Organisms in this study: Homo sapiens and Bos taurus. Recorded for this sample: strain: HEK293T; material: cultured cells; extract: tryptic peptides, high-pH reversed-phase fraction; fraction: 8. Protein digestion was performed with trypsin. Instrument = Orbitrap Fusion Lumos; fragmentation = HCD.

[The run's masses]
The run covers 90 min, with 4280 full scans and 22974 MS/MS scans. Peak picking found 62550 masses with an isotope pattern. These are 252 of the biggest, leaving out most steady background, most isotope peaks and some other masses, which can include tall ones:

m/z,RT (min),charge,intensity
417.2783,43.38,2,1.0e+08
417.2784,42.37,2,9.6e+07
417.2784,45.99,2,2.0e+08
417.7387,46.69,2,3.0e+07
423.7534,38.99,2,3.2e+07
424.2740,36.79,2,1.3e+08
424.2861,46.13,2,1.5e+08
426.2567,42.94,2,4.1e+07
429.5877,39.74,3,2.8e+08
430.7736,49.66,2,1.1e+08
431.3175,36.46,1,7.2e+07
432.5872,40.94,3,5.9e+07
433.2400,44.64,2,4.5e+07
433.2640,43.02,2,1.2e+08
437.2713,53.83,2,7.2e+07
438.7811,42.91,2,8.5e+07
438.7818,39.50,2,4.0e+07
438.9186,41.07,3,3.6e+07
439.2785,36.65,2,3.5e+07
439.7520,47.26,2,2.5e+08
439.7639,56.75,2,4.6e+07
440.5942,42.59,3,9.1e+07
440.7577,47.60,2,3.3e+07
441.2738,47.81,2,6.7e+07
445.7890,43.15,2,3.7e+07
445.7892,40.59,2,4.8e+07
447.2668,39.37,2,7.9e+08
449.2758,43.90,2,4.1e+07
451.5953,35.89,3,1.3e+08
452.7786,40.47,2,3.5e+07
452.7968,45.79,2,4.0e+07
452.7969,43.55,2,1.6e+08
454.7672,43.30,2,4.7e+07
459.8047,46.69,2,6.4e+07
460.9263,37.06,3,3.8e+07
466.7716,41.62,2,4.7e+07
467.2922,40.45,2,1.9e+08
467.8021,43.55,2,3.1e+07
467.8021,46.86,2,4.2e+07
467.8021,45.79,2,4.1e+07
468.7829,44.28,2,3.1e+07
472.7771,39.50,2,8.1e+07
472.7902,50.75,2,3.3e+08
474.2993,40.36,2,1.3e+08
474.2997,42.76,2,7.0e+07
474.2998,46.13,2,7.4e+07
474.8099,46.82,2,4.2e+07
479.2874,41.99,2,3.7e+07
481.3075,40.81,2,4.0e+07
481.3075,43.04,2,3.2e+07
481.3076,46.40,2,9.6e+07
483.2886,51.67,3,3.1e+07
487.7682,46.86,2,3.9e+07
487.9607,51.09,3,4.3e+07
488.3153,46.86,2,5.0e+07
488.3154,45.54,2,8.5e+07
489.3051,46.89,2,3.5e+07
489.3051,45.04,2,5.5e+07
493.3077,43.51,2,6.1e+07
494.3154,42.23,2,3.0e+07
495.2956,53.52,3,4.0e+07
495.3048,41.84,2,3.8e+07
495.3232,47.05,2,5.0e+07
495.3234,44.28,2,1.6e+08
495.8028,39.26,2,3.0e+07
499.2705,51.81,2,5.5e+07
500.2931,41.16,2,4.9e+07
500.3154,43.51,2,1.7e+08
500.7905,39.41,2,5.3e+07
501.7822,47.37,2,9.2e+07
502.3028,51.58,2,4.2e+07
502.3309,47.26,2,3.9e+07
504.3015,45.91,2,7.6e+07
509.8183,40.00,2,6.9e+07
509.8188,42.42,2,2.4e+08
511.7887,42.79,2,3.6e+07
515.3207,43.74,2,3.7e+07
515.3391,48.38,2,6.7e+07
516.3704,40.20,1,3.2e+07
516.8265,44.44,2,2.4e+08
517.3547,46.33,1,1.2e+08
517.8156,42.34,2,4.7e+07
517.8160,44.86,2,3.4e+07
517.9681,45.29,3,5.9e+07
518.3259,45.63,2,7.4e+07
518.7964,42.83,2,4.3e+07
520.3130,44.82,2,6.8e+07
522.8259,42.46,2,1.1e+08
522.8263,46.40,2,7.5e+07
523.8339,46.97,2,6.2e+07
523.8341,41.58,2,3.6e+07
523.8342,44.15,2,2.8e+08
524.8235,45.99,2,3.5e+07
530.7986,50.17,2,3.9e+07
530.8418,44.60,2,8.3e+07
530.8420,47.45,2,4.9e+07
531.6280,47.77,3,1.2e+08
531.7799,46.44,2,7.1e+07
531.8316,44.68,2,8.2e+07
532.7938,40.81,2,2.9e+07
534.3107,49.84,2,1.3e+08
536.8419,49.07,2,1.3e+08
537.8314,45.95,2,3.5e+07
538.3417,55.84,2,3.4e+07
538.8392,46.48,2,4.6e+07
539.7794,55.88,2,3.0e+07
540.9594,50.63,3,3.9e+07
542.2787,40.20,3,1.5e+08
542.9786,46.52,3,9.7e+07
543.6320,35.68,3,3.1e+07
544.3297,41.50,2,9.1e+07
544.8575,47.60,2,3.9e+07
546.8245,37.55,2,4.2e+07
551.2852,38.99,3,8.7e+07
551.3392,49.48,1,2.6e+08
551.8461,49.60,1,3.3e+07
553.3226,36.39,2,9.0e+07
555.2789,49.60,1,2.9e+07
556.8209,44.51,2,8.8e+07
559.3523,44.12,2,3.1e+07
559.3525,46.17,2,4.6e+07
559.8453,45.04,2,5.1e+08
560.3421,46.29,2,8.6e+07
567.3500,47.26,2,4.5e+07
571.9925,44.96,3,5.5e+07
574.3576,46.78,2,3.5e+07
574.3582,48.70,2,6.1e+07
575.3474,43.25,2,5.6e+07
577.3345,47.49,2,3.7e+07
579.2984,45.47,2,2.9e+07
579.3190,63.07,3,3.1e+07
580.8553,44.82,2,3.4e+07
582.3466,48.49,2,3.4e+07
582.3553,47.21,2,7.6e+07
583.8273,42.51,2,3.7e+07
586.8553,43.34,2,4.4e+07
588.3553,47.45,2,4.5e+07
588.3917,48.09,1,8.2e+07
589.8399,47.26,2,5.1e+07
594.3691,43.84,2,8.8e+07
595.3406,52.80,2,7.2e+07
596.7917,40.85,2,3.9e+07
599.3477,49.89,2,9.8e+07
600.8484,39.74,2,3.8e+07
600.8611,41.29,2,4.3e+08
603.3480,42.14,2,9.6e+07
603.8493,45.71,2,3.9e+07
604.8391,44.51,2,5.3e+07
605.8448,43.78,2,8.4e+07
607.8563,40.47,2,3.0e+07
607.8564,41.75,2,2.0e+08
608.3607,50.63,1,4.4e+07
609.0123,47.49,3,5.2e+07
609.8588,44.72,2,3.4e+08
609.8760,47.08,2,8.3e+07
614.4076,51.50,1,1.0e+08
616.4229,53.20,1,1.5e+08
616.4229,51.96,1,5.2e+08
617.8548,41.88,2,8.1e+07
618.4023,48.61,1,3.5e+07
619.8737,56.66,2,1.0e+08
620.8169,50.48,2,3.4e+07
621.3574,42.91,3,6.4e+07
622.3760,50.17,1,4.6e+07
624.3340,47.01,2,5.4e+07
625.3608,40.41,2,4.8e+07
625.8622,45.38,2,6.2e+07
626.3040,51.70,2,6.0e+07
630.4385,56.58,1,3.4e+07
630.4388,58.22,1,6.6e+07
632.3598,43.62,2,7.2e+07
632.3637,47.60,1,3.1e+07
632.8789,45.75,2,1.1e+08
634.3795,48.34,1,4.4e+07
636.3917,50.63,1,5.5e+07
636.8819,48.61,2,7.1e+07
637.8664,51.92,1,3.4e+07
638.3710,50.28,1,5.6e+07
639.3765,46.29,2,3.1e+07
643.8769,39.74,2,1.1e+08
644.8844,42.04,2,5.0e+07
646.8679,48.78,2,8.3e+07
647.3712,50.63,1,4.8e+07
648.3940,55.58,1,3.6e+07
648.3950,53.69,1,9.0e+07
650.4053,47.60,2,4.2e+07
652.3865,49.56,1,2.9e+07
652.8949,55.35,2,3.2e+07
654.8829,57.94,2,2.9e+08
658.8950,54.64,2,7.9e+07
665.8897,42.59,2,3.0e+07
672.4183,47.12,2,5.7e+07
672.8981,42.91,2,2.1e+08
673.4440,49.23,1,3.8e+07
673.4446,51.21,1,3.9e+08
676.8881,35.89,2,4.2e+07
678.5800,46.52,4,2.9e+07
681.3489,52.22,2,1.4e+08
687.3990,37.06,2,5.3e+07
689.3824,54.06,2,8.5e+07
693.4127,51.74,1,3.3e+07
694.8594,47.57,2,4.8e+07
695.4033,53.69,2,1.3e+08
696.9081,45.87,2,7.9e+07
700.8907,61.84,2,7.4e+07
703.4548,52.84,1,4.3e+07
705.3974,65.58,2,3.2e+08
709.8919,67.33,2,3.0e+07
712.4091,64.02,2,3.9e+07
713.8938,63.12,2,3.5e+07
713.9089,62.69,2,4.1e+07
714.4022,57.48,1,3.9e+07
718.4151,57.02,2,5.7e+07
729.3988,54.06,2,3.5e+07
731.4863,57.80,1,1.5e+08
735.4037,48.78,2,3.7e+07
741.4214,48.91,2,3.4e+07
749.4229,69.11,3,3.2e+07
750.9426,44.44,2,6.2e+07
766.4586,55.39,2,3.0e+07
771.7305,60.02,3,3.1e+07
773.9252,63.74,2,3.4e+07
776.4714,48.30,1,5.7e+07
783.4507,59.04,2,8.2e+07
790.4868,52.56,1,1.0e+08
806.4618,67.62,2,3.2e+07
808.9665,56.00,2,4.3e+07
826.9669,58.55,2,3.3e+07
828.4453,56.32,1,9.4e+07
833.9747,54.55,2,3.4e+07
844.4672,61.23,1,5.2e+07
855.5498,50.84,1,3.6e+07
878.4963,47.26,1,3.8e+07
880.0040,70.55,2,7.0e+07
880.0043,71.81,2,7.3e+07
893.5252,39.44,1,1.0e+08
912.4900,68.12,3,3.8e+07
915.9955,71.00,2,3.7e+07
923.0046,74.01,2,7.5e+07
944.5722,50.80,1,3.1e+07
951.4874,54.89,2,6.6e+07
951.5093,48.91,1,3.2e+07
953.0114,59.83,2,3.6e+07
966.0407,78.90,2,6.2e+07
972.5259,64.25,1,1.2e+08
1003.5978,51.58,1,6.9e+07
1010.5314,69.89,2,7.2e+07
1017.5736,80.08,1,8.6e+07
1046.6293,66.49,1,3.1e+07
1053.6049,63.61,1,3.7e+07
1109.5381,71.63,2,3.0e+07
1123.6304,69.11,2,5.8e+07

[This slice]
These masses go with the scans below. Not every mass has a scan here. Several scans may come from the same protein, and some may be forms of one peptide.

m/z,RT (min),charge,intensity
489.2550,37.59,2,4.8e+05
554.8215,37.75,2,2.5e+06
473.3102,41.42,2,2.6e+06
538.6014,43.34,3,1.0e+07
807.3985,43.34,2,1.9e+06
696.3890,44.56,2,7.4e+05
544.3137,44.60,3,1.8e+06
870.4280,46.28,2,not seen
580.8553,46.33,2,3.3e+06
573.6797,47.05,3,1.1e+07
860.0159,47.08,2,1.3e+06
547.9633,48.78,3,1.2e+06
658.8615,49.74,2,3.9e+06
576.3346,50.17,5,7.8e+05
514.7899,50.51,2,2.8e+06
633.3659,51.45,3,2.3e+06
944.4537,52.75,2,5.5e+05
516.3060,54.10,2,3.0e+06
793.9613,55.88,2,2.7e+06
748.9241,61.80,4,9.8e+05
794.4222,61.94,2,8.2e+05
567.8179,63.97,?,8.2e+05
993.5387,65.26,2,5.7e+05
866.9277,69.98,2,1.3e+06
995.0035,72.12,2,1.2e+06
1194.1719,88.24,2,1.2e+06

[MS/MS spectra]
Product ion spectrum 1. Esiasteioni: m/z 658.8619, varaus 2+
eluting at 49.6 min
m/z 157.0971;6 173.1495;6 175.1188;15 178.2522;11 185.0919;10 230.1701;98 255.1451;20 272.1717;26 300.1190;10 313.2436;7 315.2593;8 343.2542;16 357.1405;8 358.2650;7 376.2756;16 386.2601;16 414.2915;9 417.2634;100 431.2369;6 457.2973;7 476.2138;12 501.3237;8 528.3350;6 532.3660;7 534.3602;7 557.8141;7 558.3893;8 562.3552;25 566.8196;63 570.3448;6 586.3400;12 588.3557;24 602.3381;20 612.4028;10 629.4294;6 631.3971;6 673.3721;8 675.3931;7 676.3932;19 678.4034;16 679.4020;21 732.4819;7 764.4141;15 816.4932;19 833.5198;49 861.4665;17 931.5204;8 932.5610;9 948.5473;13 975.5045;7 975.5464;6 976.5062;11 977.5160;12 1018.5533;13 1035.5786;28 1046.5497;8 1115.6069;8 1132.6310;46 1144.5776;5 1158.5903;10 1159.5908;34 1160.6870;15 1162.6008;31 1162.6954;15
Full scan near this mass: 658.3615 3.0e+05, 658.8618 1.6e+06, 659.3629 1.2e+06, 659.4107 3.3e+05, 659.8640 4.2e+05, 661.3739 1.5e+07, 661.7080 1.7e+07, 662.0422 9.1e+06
Candidate: [Acetyl]-AAPSDGFK[TMT6plex]PR
Confidence: 98%
Source protein: Ribosomal RNA small subunit methyltransferase NEP1 (EMG1, Q92979)
Identified fragments: 157.0971 a2+ | 175.1188 y1+ | 185.0919 b2+ | 230.1701 intact tag | 255.1451 y2-NH3+ | 272.1717 y2+ | 300.1190 internal PSD | 357.1405 internal PSDG | 417.2634 y5++ | 557.8141 y8-H2O++ | 562.3552 internal GFK[TMT6plex] | 566.8196 y8++ | 602.3381 y9++ | 612.4028 y3-NH3+ | 629.4294 y3+ | 816.4932 y5-NH3+ | 833.5198 y5+ | 861.4665 internal PSDGFK[TMT6plex] | 931.5204 y6-NH3+ | 948.5473 y6+ | 1018.5533 y7-NH3+ | 1035.5786 y7+ | 1115.6069 y8-NH3+ | 1132.6310 y8+

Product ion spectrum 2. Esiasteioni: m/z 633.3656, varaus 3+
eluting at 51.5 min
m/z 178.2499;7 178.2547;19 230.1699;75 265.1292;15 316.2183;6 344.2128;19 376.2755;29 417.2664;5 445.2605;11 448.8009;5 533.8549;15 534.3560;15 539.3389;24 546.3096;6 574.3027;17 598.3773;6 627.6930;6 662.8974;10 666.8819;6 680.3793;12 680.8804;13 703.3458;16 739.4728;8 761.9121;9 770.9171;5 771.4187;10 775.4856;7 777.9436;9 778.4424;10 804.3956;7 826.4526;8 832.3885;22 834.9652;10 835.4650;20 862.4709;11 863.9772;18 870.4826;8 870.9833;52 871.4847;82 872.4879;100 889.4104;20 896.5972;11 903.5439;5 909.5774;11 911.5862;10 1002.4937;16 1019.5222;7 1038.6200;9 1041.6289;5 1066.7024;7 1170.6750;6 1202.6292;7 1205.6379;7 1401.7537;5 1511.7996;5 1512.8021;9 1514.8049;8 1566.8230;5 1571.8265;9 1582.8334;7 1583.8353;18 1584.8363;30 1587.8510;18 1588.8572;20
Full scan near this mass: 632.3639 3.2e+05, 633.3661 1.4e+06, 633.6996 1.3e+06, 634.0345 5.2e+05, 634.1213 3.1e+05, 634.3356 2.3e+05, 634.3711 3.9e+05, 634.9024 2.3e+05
Candidate: [TMT6plex]-NTEEEGLK[TMT6plex]YK[TMT6plex]
Confidence: 99%
Source protein: Bcl-2-associated transcription factor 1 (BCLAF1, Q9NYF8)
Identified fragments: 230.1699 intact tag | 316.2183 a1+ | 344.2128 b1+ | 376.2755 y1+ | 417.2664 a2+ | 445.2605 b2+ | 448.8009 y3++ | 533.8549 y5++ | 534.3560 y5++ iso1 | 539.3389 y2+ | 546.3096 a3+ | 574.3027 b3+ | 598.3773 y6++ | 627.6930 parent-NH3+++ | 662.8974 y7++ | 680.3793 b8++ | 680.8804 b8++ iso1 | 703.3458 b4+ | 761.9121 b9++ | 777.9436 y9++ | 778.4424 y9++ iso1 | 804.3956 a5+ | 832.3885 b5+ | 889.4104 b6+ | 896.5972 y3+ | 1002.4937 b7+ | 1066.7024 y5+

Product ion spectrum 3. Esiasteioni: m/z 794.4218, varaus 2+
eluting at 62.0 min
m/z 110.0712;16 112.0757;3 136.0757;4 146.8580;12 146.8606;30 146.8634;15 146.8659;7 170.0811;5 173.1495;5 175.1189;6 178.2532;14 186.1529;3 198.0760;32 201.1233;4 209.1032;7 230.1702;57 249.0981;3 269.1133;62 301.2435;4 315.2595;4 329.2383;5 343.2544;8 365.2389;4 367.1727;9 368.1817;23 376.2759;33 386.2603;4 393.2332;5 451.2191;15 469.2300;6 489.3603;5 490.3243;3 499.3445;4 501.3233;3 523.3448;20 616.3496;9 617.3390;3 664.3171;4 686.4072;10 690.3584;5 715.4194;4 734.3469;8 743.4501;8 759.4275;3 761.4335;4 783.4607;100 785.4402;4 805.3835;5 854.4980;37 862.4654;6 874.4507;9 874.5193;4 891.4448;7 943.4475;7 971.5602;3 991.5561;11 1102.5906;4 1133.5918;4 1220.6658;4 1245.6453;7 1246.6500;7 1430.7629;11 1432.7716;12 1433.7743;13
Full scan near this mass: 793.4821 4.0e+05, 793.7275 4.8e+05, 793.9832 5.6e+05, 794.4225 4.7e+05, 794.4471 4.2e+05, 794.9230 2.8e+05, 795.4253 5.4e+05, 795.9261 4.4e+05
Candidate: unknown

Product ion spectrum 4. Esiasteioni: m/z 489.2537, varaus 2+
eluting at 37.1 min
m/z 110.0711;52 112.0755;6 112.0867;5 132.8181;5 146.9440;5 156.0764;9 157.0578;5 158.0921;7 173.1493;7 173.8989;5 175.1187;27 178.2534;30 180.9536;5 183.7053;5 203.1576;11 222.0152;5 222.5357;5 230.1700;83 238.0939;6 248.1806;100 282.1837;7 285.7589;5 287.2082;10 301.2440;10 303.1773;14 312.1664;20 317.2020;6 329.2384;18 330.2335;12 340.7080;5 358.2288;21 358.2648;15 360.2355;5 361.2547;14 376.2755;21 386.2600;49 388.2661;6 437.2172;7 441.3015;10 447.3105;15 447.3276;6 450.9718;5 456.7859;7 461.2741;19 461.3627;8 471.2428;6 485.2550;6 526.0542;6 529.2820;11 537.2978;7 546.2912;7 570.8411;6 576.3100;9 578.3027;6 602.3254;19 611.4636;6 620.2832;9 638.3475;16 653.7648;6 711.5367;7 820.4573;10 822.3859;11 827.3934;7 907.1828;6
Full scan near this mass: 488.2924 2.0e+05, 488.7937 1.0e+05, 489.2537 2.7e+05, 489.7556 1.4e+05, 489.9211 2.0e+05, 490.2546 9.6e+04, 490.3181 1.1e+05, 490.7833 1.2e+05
Candidate: not identified

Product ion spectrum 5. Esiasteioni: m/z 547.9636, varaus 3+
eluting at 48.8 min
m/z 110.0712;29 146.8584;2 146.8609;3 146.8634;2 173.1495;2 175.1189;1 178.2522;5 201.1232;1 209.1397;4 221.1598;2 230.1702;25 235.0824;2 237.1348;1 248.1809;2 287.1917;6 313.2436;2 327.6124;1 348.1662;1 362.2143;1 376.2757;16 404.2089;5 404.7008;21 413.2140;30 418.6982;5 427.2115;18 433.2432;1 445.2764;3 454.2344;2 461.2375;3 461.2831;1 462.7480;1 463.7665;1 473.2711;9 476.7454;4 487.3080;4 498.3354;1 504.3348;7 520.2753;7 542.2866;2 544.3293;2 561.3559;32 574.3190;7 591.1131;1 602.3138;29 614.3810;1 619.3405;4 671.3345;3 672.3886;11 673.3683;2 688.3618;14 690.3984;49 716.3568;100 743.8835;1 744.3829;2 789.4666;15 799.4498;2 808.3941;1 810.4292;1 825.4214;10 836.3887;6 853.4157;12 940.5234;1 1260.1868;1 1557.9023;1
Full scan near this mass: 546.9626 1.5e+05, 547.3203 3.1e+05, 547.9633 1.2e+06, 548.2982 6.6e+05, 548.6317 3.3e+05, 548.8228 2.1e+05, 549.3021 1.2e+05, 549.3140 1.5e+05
Candidate: [TMT6plex]-GWENHVEGQK[TMT6plex]
Confidence: 99%
Source protein: Cytoplasmic dynein 1 heavy chain 1 (DYNC1H1, Q14204)
Identified fragments: 110.0712 Imm-H | 209.1397 internal HV-CO | 230.1702 intact tag | 237.1348 internal HV | 287.1917 b1+ | 376.2757 y1+ | 418.6982 b5-NH3++ | 427.2115 b5++ | 445.2764 a2+ | 463.7665 y6++ | 473.2711 b2+ | 476.7454 b6++ | 487.3080 y2-NH3+ | 504.3348 y2+ | 542.2866 parent-NH3+++ | 544.3293 y3-NH3+ | 561.3559 y3+ | 574.3190 a3+ | 602.3138 b3+ | 672.3886 y4-H2O+ | 673.3683 y4-NH3+ | 688.3618 a4+ | 690.3984 y4+ | 716.3568 b4+ | 789.4666 y5+ | 825.4214 a5+ | 836.3887 b5-NH3+ | 853.4157 b5+

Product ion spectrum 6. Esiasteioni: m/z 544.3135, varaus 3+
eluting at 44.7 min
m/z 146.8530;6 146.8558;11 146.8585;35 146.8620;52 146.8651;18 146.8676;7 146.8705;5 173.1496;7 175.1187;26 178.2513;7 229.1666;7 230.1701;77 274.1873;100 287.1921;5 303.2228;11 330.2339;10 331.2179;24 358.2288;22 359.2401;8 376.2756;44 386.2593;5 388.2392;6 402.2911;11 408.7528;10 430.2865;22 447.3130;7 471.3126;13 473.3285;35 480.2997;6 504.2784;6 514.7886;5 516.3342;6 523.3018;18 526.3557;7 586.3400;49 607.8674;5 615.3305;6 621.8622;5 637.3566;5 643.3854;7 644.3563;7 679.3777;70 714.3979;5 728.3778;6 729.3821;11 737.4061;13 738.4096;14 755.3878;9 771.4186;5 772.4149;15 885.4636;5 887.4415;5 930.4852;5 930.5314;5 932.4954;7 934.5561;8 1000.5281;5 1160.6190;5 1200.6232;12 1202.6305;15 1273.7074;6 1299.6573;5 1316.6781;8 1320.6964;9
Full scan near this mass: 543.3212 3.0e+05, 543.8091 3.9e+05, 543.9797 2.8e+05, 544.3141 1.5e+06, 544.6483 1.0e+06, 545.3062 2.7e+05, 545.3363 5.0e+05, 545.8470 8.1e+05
Candidate: [TMT6plex]-QLDQGNK[TMT6plex]DVR
Confidence: 99%
Source protein: Spartin (SPART, Q8N0X7)
Identified fragments: 175.1187 y1+ | 230.1701 intact tag | 274.1873 y2+ | 330.2339 a1+ | 358.2288 b1+ | 471.3126 b2+ | 514.7886 y7-NH3++ | 523.3018 y7++ | 586.3400 b3+ | 621.8622 b7++ | 637.3566 y9++ | 644.3563 internal GNK[TMT6plex]D | 679.3777 b8++ | 714.3979 b4+ | 771.4186 b5+ | 885.4636 b6+ | 1160.6190 y8+ | 1273.7074 y9+

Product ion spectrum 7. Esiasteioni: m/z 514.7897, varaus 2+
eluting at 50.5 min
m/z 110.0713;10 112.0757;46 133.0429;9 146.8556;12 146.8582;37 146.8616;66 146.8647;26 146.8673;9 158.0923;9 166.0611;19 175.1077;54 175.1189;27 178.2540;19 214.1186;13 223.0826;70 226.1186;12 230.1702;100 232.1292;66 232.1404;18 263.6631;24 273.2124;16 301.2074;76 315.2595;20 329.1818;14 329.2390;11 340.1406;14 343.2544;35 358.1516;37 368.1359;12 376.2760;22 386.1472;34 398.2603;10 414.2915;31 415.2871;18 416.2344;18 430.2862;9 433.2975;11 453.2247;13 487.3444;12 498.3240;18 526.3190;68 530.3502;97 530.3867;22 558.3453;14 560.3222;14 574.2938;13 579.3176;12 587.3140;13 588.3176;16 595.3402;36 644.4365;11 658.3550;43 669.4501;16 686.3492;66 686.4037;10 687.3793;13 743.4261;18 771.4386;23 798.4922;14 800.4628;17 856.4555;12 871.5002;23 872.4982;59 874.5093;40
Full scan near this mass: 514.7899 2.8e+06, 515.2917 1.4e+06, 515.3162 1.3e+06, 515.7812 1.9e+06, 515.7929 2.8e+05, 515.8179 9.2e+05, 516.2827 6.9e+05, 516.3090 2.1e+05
Candidate: unassigned

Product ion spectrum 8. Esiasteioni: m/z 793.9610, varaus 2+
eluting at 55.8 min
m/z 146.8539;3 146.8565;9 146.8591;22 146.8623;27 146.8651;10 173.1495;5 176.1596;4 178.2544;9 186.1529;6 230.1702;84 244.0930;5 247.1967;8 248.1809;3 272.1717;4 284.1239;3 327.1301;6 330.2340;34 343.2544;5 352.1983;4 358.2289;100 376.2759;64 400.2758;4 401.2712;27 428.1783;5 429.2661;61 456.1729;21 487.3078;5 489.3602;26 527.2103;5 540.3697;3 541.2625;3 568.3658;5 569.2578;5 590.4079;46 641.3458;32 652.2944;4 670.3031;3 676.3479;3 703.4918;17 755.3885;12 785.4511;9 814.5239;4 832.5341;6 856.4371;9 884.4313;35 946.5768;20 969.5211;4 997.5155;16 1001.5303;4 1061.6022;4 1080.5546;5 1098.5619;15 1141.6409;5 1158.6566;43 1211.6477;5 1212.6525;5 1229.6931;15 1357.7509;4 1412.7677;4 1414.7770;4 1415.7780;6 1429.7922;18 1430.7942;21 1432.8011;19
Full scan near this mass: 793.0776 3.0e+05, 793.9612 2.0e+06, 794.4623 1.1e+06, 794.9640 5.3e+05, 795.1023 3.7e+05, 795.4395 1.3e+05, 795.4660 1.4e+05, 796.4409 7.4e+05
Candidate: [TMT6plex]-QAPDNEITIK[TMT6plex]
Confidence: 99%
Source protein: Cell growth-regulating nucleolar protein (LYAR, Q9NX58)
Identified fragments: 230.1702 intact tag | 244.0930 internal NE | 284.1239 internal APD | 327.1301 internal PDN | 330.2340 a1+ | 358.2289 b1+ | 376.2759 y1+ | 401.2712 a2+ | 429.2661 b2+ | 456.1729 internal PDNE | 489.3602 y2+ | 569.2578 internal PDNEI | 590.4079 y3+ | 641.3458 b4+ | 670.3031 internal PDNEIT | 703.4918 y4+ | 755.3885 b5+ | 785.4511 parent-NH3++ | 814.5239 y5-H2O+ | 832.5341 y5+ | 856.4371 a6+ | 884.4313 b6+ | 946.5768 y6+ | 969.5211 a7+ | 997.5155 b7+ | 1061.6022 y7+ | 1080.5546 b8-H2O+ | 1098.5619 b8+ | 1141.6409 y8-NH3+ | 1158.6566 y8+ | 1211.6477 b9+ | 1212.6525 b9+ iso1 | 1229.6931 y9+

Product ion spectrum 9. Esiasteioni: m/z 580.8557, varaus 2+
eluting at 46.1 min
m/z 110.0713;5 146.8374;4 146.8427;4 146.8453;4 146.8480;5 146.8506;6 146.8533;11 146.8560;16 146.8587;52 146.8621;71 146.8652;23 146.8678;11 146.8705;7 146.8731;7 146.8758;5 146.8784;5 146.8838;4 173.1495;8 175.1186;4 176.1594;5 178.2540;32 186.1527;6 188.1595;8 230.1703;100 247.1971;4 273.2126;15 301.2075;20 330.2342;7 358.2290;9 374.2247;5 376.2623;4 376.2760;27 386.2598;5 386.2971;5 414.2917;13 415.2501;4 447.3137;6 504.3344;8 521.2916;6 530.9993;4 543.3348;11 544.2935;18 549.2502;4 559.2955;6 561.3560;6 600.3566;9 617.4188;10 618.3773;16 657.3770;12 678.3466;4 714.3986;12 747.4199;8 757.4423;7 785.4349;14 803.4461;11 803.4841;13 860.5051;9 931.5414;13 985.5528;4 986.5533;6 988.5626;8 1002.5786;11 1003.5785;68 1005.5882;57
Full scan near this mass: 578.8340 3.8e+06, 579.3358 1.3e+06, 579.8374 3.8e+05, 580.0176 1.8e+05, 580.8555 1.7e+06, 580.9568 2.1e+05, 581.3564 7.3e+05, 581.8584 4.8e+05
Candidate: [TMT6plex]-ALEGNAK[TMT6plex]
Confidence: 99%
Source protein: Interferon-stimulated 20 kDa exonuclease-like 2 (ISG20L2, Q9H9L3)
Identified fragments: 230.1703 intact tag | 273.2126 a1+ | 301.2075 b1+ | 376.2760 y1+ | 386.2971 a2+ | 414.2917 b2+ | 447.3137 y2+ | 543.3348 b3+ | 561.3560 y3+ | 600.3566 b4+ | 618.3773 y4+ | 714.3986 b5+ | 747.4199 y5+ | 757.4423 a6+ | 785.4349 b6+ | 860.5051 y6+

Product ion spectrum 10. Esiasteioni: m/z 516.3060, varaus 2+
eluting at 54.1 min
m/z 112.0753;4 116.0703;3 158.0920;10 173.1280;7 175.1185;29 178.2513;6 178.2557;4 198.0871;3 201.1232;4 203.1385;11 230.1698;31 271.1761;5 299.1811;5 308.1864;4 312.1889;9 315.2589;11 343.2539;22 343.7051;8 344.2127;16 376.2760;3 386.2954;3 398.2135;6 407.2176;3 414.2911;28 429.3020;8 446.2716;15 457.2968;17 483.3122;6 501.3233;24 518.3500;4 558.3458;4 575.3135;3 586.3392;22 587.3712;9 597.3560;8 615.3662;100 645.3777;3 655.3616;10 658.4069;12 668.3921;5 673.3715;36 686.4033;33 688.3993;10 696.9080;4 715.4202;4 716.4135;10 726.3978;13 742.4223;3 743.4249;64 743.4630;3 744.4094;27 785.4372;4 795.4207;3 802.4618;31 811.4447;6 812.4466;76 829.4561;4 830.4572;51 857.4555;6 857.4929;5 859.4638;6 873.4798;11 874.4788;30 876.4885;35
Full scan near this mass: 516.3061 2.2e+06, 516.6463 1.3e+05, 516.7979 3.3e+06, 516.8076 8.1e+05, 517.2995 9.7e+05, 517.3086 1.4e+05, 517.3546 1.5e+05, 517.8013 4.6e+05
Candidate: [TMT6plex]-NLESALR
Confidence: 90%
Source protein: Cytoplasmic dynein 1 heavy chain 1 (DYNC1H1, Q14204)
Identified fragments: 158.0920 y1-NH3+ | 175.1185 y1+ | 230.1698 intact tag | 271.1761 y2-NH3+ | 344.2127 b1+ | 429.3020 a2+ | 446.2716 y4+ | 457.2968 b2+ | 558.3458 a3+ | 575.3135 y5+ | 586.3392 b3+ | 645.3777 a4+ | 655.3616 b4-H2O+ | 673.3715 b4+ | 688.3993 y6+ | 716.4135 a5+ | 726.3978 b5-H2O+ | 744.4094 b5+ | 857.4929 b6+

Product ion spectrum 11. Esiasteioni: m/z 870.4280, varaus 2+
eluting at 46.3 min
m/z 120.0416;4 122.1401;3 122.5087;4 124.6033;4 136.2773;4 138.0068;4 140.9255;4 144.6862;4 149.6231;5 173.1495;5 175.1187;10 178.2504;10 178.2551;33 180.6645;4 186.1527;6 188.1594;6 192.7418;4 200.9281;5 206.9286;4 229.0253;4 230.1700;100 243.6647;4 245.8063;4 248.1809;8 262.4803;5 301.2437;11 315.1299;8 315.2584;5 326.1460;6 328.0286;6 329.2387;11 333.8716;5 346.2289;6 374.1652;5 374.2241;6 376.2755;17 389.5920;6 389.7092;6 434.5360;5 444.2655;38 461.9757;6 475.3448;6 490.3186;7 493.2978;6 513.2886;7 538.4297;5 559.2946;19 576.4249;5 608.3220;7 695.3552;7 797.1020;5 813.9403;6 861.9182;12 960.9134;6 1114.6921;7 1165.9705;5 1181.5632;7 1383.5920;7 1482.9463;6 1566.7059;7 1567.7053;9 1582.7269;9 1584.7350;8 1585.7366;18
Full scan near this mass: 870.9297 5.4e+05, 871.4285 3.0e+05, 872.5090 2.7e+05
Candidate: none found

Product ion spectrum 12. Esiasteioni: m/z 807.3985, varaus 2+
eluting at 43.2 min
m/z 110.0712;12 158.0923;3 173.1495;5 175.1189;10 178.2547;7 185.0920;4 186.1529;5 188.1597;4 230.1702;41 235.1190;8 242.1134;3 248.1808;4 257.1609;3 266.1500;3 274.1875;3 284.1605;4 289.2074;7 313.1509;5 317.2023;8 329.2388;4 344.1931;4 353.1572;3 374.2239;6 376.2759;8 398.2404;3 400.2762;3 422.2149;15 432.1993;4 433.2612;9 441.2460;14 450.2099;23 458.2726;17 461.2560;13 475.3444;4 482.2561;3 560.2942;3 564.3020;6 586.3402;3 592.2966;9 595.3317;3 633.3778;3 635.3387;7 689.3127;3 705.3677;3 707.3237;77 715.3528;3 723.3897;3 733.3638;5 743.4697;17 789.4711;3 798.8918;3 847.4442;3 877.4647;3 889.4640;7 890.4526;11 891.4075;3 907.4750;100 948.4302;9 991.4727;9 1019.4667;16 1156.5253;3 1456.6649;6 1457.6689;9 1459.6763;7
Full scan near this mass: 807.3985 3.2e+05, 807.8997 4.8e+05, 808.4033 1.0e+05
Candidate: [TMT6plex]-SGSMDPSGAHPSVR
Confidence: 99%
Source protein: KH domain-containing, RNA-binding, signal transduction-associated protein 1 (KHDRBS1, Q07666)
Identified fragments: 110.0712 Imm-H | 158.0923 y1-NH3+ | 175.1189 y1+ | 185.0920 internal PS | 230.1702 intact tag | 235.1190 internal HP | 242.1134 internal PSG | 257.1609 y2-NH3+ | 266.1500 internal PSV-H2O | 274.1875 y2+ | 284.1605 internal PSV | 289.2074 a1+ | 313.1509 internal PSGA | 317.2023 b1+ | 344.1931 y3-NH3+ | 353.1572 internal SGAH | 374.2239 b2+ | 433.2612 a3+ | 441.2460 y4-NH3+ | 450.2099 internal PSGAH | 458.2726 y4+ | 461.2560 b3+ | 564.3020 a4+ | 592.2966 b4+ | 595.3317 y5+ | 689.3127 b5-H2O+ | 707.3237 b5+ | 723.3897 y7+ | 798.8918 parent-NH3++ | 889.4640 y9-H2O+ | 890.4526 y9-NH3+ | 891.4075 b7+ | 907.4750 y9+ | 948.4302 b8+ | 991.4727 a9+ | 1019.4667 b9+ | 1156.5253 b10+

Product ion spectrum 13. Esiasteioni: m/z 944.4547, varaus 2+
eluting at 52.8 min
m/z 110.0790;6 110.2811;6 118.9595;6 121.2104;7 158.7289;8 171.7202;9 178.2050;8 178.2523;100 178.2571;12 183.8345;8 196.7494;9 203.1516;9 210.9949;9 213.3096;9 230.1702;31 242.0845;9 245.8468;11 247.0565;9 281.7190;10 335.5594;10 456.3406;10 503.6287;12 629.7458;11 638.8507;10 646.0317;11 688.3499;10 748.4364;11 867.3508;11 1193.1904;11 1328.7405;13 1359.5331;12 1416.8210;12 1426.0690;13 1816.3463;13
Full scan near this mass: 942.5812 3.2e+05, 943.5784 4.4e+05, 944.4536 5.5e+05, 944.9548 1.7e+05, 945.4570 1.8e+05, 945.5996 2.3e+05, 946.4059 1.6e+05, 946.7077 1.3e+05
Candidate: no peptide assigned

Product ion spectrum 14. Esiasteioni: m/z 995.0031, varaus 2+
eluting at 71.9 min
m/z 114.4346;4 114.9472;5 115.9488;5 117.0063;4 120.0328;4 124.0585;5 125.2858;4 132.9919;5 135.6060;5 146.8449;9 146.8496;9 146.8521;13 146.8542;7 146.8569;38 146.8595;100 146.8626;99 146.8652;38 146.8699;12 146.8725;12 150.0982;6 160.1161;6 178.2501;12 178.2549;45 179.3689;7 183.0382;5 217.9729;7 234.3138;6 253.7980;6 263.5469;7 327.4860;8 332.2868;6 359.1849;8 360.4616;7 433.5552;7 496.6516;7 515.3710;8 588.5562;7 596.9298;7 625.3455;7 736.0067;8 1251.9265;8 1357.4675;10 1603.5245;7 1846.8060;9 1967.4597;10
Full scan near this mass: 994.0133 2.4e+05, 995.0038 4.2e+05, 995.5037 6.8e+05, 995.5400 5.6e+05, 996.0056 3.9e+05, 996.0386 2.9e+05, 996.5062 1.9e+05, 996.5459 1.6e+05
Candidate: no reliable match

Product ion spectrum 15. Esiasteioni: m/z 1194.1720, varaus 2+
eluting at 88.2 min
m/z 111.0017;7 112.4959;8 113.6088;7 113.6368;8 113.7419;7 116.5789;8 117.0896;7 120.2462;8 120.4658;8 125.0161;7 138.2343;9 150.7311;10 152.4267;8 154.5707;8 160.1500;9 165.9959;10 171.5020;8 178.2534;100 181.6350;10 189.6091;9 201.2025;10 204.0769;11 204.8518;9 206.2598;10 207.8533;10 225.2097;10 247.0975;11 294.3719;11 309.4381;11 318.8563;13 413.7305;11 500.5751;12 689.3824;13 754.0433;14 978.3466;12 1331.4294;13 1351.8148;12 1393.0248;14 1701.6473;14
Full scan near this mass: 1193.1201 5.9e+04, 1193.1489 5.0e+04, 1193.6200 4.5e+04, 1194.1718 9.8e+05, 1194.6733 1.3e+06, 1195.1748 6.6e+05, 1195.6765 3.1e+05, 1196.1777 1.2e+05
Candidate: no reliable match

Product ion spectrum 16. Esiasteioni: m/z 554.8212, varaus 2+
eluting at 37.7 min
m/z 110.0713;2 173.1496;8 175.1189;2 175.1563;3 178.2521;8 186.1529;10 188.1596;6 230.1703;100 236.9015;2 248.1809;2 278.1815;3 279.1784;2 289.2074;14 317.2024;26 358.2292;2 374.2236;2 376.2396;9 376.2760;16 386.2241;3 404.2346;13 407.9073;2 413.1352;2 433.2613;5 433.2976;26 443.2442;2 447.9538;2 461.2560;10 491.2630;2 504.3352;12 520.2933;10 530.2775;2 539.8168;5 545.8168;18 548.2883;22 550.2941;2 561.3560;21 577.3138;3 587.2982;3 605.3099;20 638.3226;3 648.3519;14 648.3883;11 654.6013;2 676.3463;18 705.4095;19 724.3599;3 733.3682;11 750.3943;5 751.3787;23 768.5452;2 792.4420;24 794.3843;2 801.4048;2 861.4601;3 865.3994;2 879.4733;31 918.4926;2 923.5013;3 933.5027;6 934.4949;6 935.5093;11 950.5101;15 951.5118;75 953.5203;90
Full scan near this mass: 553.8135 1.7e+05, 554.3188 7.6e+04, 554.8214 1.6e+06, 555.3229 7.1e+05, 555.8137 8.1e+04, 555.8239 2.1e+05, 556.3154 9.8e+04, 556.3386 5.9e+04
Candidate: [TMT6plex]-SSGSGAGK[TMT6plex]
Confidence: 99%
Source protein: Prefoldin subunit 2 (PFDN2, Q9UHV9)
Identified fragments: 230.1703 intact tag | 289.2074 a1+ | 317.2024 b1+ | 376.2396 a2+ | 376.2760 y1+ | 386.2241 b2-H2O+ | 404.2346 b2+ | 433.2613 a3+ | 433.2976 y2+ | 443.2442 b3-H2O+ | 461.2560 b3+ | 504.3352 y3+ | 520.2933 a4+ | 530.2775 b4-H2O+ | 545.8168 parent-H2O++ | 548.2883 b4+ | 561.3560 y4+ | 577.3138 a5+ | 587.2982 b5-H2O+ | 605.3099 b5+ | 648.3519 a6+ | 648.3883 y5+ | 676.3463 b6+ | 705.4095 y6+ | 733.3682 b7+ | 792.4420 y7+

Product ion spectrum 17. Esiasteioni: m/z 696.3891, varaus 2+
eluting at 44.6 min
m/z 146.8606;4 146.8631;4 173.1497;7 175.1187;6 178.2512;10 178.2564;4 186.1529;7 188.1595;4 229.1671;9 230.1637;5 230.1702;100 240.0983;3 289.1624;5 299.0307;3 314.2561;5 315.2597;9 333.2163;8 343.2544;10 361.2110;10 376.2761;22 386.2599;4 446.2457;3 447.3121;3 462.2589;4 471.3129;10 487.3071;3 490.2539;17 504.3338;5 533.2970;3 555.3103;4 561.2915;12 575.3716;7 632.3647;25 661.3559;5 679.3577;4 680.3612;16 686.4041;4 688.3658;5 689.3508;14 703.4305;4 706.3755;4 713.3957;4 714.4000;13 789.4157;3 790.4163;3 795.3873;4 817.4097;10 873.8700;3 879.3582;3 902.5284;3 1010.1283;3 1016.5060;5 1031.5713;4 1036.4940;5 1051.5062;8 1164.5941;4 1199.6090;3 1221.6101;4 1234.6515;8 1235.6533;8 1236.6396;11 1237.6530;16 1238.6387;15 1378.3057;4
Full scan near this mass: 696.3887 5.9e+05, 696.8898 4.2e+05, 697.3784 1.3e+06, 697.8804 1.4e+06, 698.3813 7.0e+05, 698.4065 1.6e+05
Candidate: [TMT6plex]-MEAQQAQK[TMT6plex]
Confidence: 99%
Source protein: A-kinase anchor protein 12 (AKAP12, Q02952)
Identified fragments: 230.1702 intact tag | 333.2163 a1+ | 361.2110 b1+ | 376.2761 y1+ | 462.2589 a2+ | 487.3071 y2-NH3+ | 490.2539 b2+ | 504.3338 y2+ | 533.2970 a3+ | 561.2915 b3+ | 575.3716 y3+ | 661.3559 a4+ | 686.4041 y4-NH3+ | 689.3508 b4+ | 703.4305 y4+ | 789.4157 a5+ | 817.4097 b5+ | 902.5284 y6+ | 1016.5060 b7+ | 1031.5713 y7+

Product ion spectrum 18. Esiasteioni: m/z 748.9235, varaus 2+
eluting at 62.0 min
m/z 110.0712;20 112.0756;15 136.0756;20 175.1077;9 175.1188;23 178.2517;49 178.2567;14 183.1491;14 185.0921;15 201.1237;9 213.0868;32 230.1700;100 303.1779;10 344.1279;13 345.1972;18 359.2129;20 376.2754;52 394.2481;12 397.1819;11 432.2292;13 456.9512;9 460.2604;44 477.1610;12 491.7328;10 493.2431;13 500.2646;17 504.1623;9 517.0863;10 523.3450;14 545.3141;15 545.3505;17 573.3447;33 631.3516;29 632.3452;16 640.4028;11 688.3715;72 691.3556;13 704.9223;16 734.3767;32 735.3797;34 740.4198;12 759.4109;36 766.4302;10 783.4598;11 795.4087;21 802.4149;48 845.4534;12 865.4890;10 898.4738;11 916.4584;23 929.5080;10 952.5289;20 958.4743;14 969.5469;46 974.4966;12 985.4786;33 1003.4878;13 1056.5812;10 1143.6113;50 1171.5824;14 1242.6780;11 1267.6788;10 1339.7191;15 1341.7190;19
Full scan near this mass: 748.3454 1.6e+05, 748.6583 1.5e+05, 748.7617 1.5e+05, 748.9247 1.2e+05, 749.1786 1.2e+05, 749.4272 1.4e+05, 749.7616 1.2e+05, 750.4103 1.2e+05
Candidate: [TMT6plex]-DSLSVNEFK[TMT6plex]
Confidence: 90%
Source protein: Protein S100-A13 (S100A13, Q99584)
Identified fragments: 230.1700 intact tag | 345.1972 b1+ | 376.2754 y1+ | 432.2292 b2+ | 523.3450 y2+ | 545.3141 b3+ | 632.3452 b4+ | 766.4302 y4+ | 845.4534 b6+ | 952.5289 y6+ | 974.4966 b7+

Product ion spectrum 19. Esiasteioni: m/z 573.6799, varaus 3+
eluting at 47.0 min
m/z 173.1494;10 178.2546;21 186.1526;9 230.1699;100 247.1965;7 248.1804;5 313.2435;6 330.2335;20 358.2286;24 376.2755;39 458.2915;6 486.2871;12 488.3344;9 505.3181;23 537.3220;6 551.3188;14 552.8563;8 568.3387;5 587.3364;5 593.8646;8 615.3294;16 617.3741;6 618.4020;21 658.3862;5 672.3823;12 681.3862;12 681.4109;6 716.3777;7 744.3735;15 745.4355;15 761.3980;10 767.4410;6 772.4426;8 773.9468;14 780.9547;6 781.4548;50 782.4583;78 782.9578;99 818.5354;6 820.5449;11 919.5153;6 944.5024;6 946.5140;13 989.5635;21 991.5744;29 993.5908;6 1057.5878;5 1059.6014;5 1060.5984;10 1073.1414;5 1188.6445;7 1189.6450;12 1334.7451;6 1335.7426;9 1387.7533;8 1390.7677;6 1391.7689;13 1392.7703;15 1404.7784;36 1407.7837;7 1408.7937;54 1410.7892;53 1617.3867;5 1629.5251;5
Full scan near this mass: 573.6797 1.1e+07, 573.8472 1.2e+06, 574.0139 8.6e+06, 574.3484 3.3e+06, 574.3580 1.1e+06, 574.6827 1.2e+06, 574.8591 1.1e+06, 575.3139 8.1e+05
Candidate: [TMT6plex]-QQEEK[TMT6plex]IEK[TMT6plex]
Confidence: 99%
Source protein: Tubulin-specific chaperone A (TBCA, O75347)
Identified fragments: 230.1699 intact tag | 330.2335 a1+ | 358.2286 b1+ | 376.2755 y1+ | 458.2915 a2+ | 486.2871 b2+ | 488.3344 y4++ | 505.3181 y2+ | 551.3188 b5++ | 552.8563 y5++ | 587.3364 a3+ | 615.3294 b3+ | 617.3741 y6++ | 618.4020 y3+ | 672.3823 b7++ | 681.4109 y7++ | 716.3777 a4+ | 744.3735 b4+

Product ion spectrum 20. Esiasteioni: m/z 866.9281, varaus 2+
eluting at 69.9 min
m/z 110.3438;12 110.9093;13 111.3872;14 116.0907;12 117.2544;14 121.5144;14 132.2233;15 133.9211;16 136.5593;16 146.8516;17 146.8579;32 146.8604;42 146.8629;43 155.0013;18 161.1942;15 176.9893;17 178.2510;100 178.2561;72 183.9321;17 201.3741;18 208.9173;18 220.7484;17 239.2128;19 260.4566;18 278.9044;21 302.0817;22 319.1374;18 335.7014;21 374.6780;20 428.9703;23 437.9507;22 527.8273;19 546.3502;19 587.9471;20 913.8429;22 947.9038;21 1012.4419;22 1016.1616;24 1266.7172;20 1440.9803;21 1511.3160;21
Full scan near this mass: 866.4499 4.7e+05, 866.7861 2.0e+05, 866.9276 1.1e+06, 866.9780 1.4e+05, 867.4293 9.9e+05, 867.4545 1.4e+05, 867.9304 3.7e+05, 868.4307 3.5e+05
Candidate: none found

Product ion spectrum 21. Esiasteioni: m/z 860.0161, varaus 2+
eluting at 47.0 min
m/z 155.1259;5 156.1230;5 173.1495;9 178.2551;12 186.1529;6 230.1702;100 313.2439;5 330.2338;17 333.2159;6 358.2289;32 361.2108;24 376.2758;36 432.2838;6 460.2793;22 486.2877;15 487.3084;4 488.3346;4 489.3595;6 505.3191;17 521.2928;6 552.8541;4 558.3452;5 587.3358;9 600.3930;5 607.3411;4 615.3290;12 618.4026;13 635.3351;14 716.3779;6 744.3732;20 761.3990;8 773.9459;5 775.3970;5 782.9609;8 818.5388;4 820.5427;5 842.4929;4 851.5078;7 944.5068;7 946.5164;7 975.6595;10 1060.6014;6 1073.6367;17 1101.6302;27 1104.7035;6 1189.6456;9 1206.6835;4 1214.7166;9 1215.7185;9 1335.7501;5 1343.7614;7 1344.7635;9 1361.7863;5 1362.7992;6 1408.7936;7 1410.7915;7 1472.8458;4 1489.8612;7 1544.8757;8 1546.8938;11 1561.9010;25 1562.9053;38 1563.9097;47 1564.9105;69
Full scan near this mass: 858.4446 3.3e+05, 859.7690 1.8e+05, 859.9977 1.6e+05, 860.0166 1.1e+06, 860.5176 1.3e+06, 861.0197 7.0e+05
The same neutral mass as scan 19, in a different charge state and at about the same time. The peaks in common include scan 19's b2+, b3+, b4+, y1+, y2+, y3+, y4++ and y5++.
Candidate: [TMT6plex]-QQEEK[TMT6plex]IEK[TMT6plex]
Confidence: 99%
Source protein: Tubulin-specific chaperone A (TBCA, O75347)
Identified fragments: 230.1702 intact tag | 330.2338 a1+ | 358.2289 b1+ | 376.2758 y1+ | 486.2877 b2+ | 487.3084 y2-H2O+ | 488.3346 y4++ | 505.3191 y2+ | 552.8541 y5++ | 587.3358 a3+ | 600.3930 y3-H2O+ | 615.3290 b3+ | 618.4026 y3+ | 716.3779 a4+ | 744.3732 b4+ | 851.5078 parent-NH3++ | 975.6595 y4+ | 1073.6367 a5+ | 1101.6302 b5+ | 1104.7035 y5+ | 1214.7166 b6+ | 1215.7185 b6+ iso1 | 1343.7614 b7+ | 1344.7635 b7+ iso1

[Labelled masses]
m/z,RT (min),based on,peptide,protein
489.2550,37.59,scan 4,unassigned,-
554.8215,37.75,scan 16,[TMT6plex]-SSGSGAGK[TMT6plex],PFDN2
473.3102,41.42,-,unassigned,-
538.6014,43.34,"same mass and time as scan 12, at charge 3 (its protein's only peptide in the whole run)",[TMT6plex]-SGSMDPSGAHPSVR,KHDRBS1 (rests on one peptide)
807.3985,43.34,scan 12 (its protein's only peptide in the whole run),[TMT6plex]-SGSMDPSGAHPSVR,KHDRBS1 (rests on one peptide)
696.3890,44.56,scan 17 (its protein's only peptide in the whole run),[TMT6plex]-MEAQQAQK[TMT6plex],AKAP12 (rests on one peptide)
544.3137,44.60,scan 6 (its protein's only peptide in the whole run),[TMT6plex]-QLDQGNK[TMT6plex]DVR,SPART (rests on one peptide)
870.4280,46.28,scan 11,unassigned,-
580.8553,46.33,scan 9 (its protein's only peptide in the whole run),[TMT6plex]-ALEGNAK[TMT6plex],ISG20L2 (rests on one peptide)
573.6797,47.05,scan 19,[TMT6plex]-QQEEK[TMT6plex]IEK[TMT6plex],TBCA
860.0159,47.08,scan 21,[TMT6plex]-QQEEK[TMT6plex]IEK[TMT6plex],TBCA
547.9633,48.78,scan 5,[TMT6plex]-GWENHVEGQK[TMT6plex],DYNC1H1
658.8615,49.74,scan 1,[Acetyl]-AAPSDGFK[TMT6plex]PR,EMG1
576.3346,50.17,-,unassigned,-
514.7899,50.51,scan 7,unassigned,-
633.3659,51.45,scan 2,[TMT6plex]-NTEEEGLK[TMT6plex]YK[TMT6plex],BCLAF1
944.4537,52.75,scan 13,unassigned,-
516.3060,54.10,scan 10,[TMT6plex]-NLESALR,DYNC1H1
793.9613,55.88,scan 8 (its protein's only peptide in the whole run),[TMT6plex]-QAPDNEITIK[TMT6plex],LYAR (rests on one peptide)
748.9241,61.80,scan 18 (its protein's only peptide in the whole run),[TMT6plex]-DSLSVNEFK[TMT6plex],S100A13 (rests on one peptide)
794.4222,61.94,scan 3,unassigned,-
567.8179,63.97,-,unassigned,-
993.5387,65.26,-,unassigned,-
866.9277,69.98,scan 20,unassigned,-
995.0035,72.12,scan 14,unassigned,-
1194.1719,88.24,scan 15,unassigned,-

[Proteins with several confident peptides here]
- Scans 5 and 10: 2 peptides of Cytoplasmic dynein 1 heavy chain 1 (DYNC1H1, Q14204). These scans cover residues 672-681 and 3622-3628 of its 4646 residues.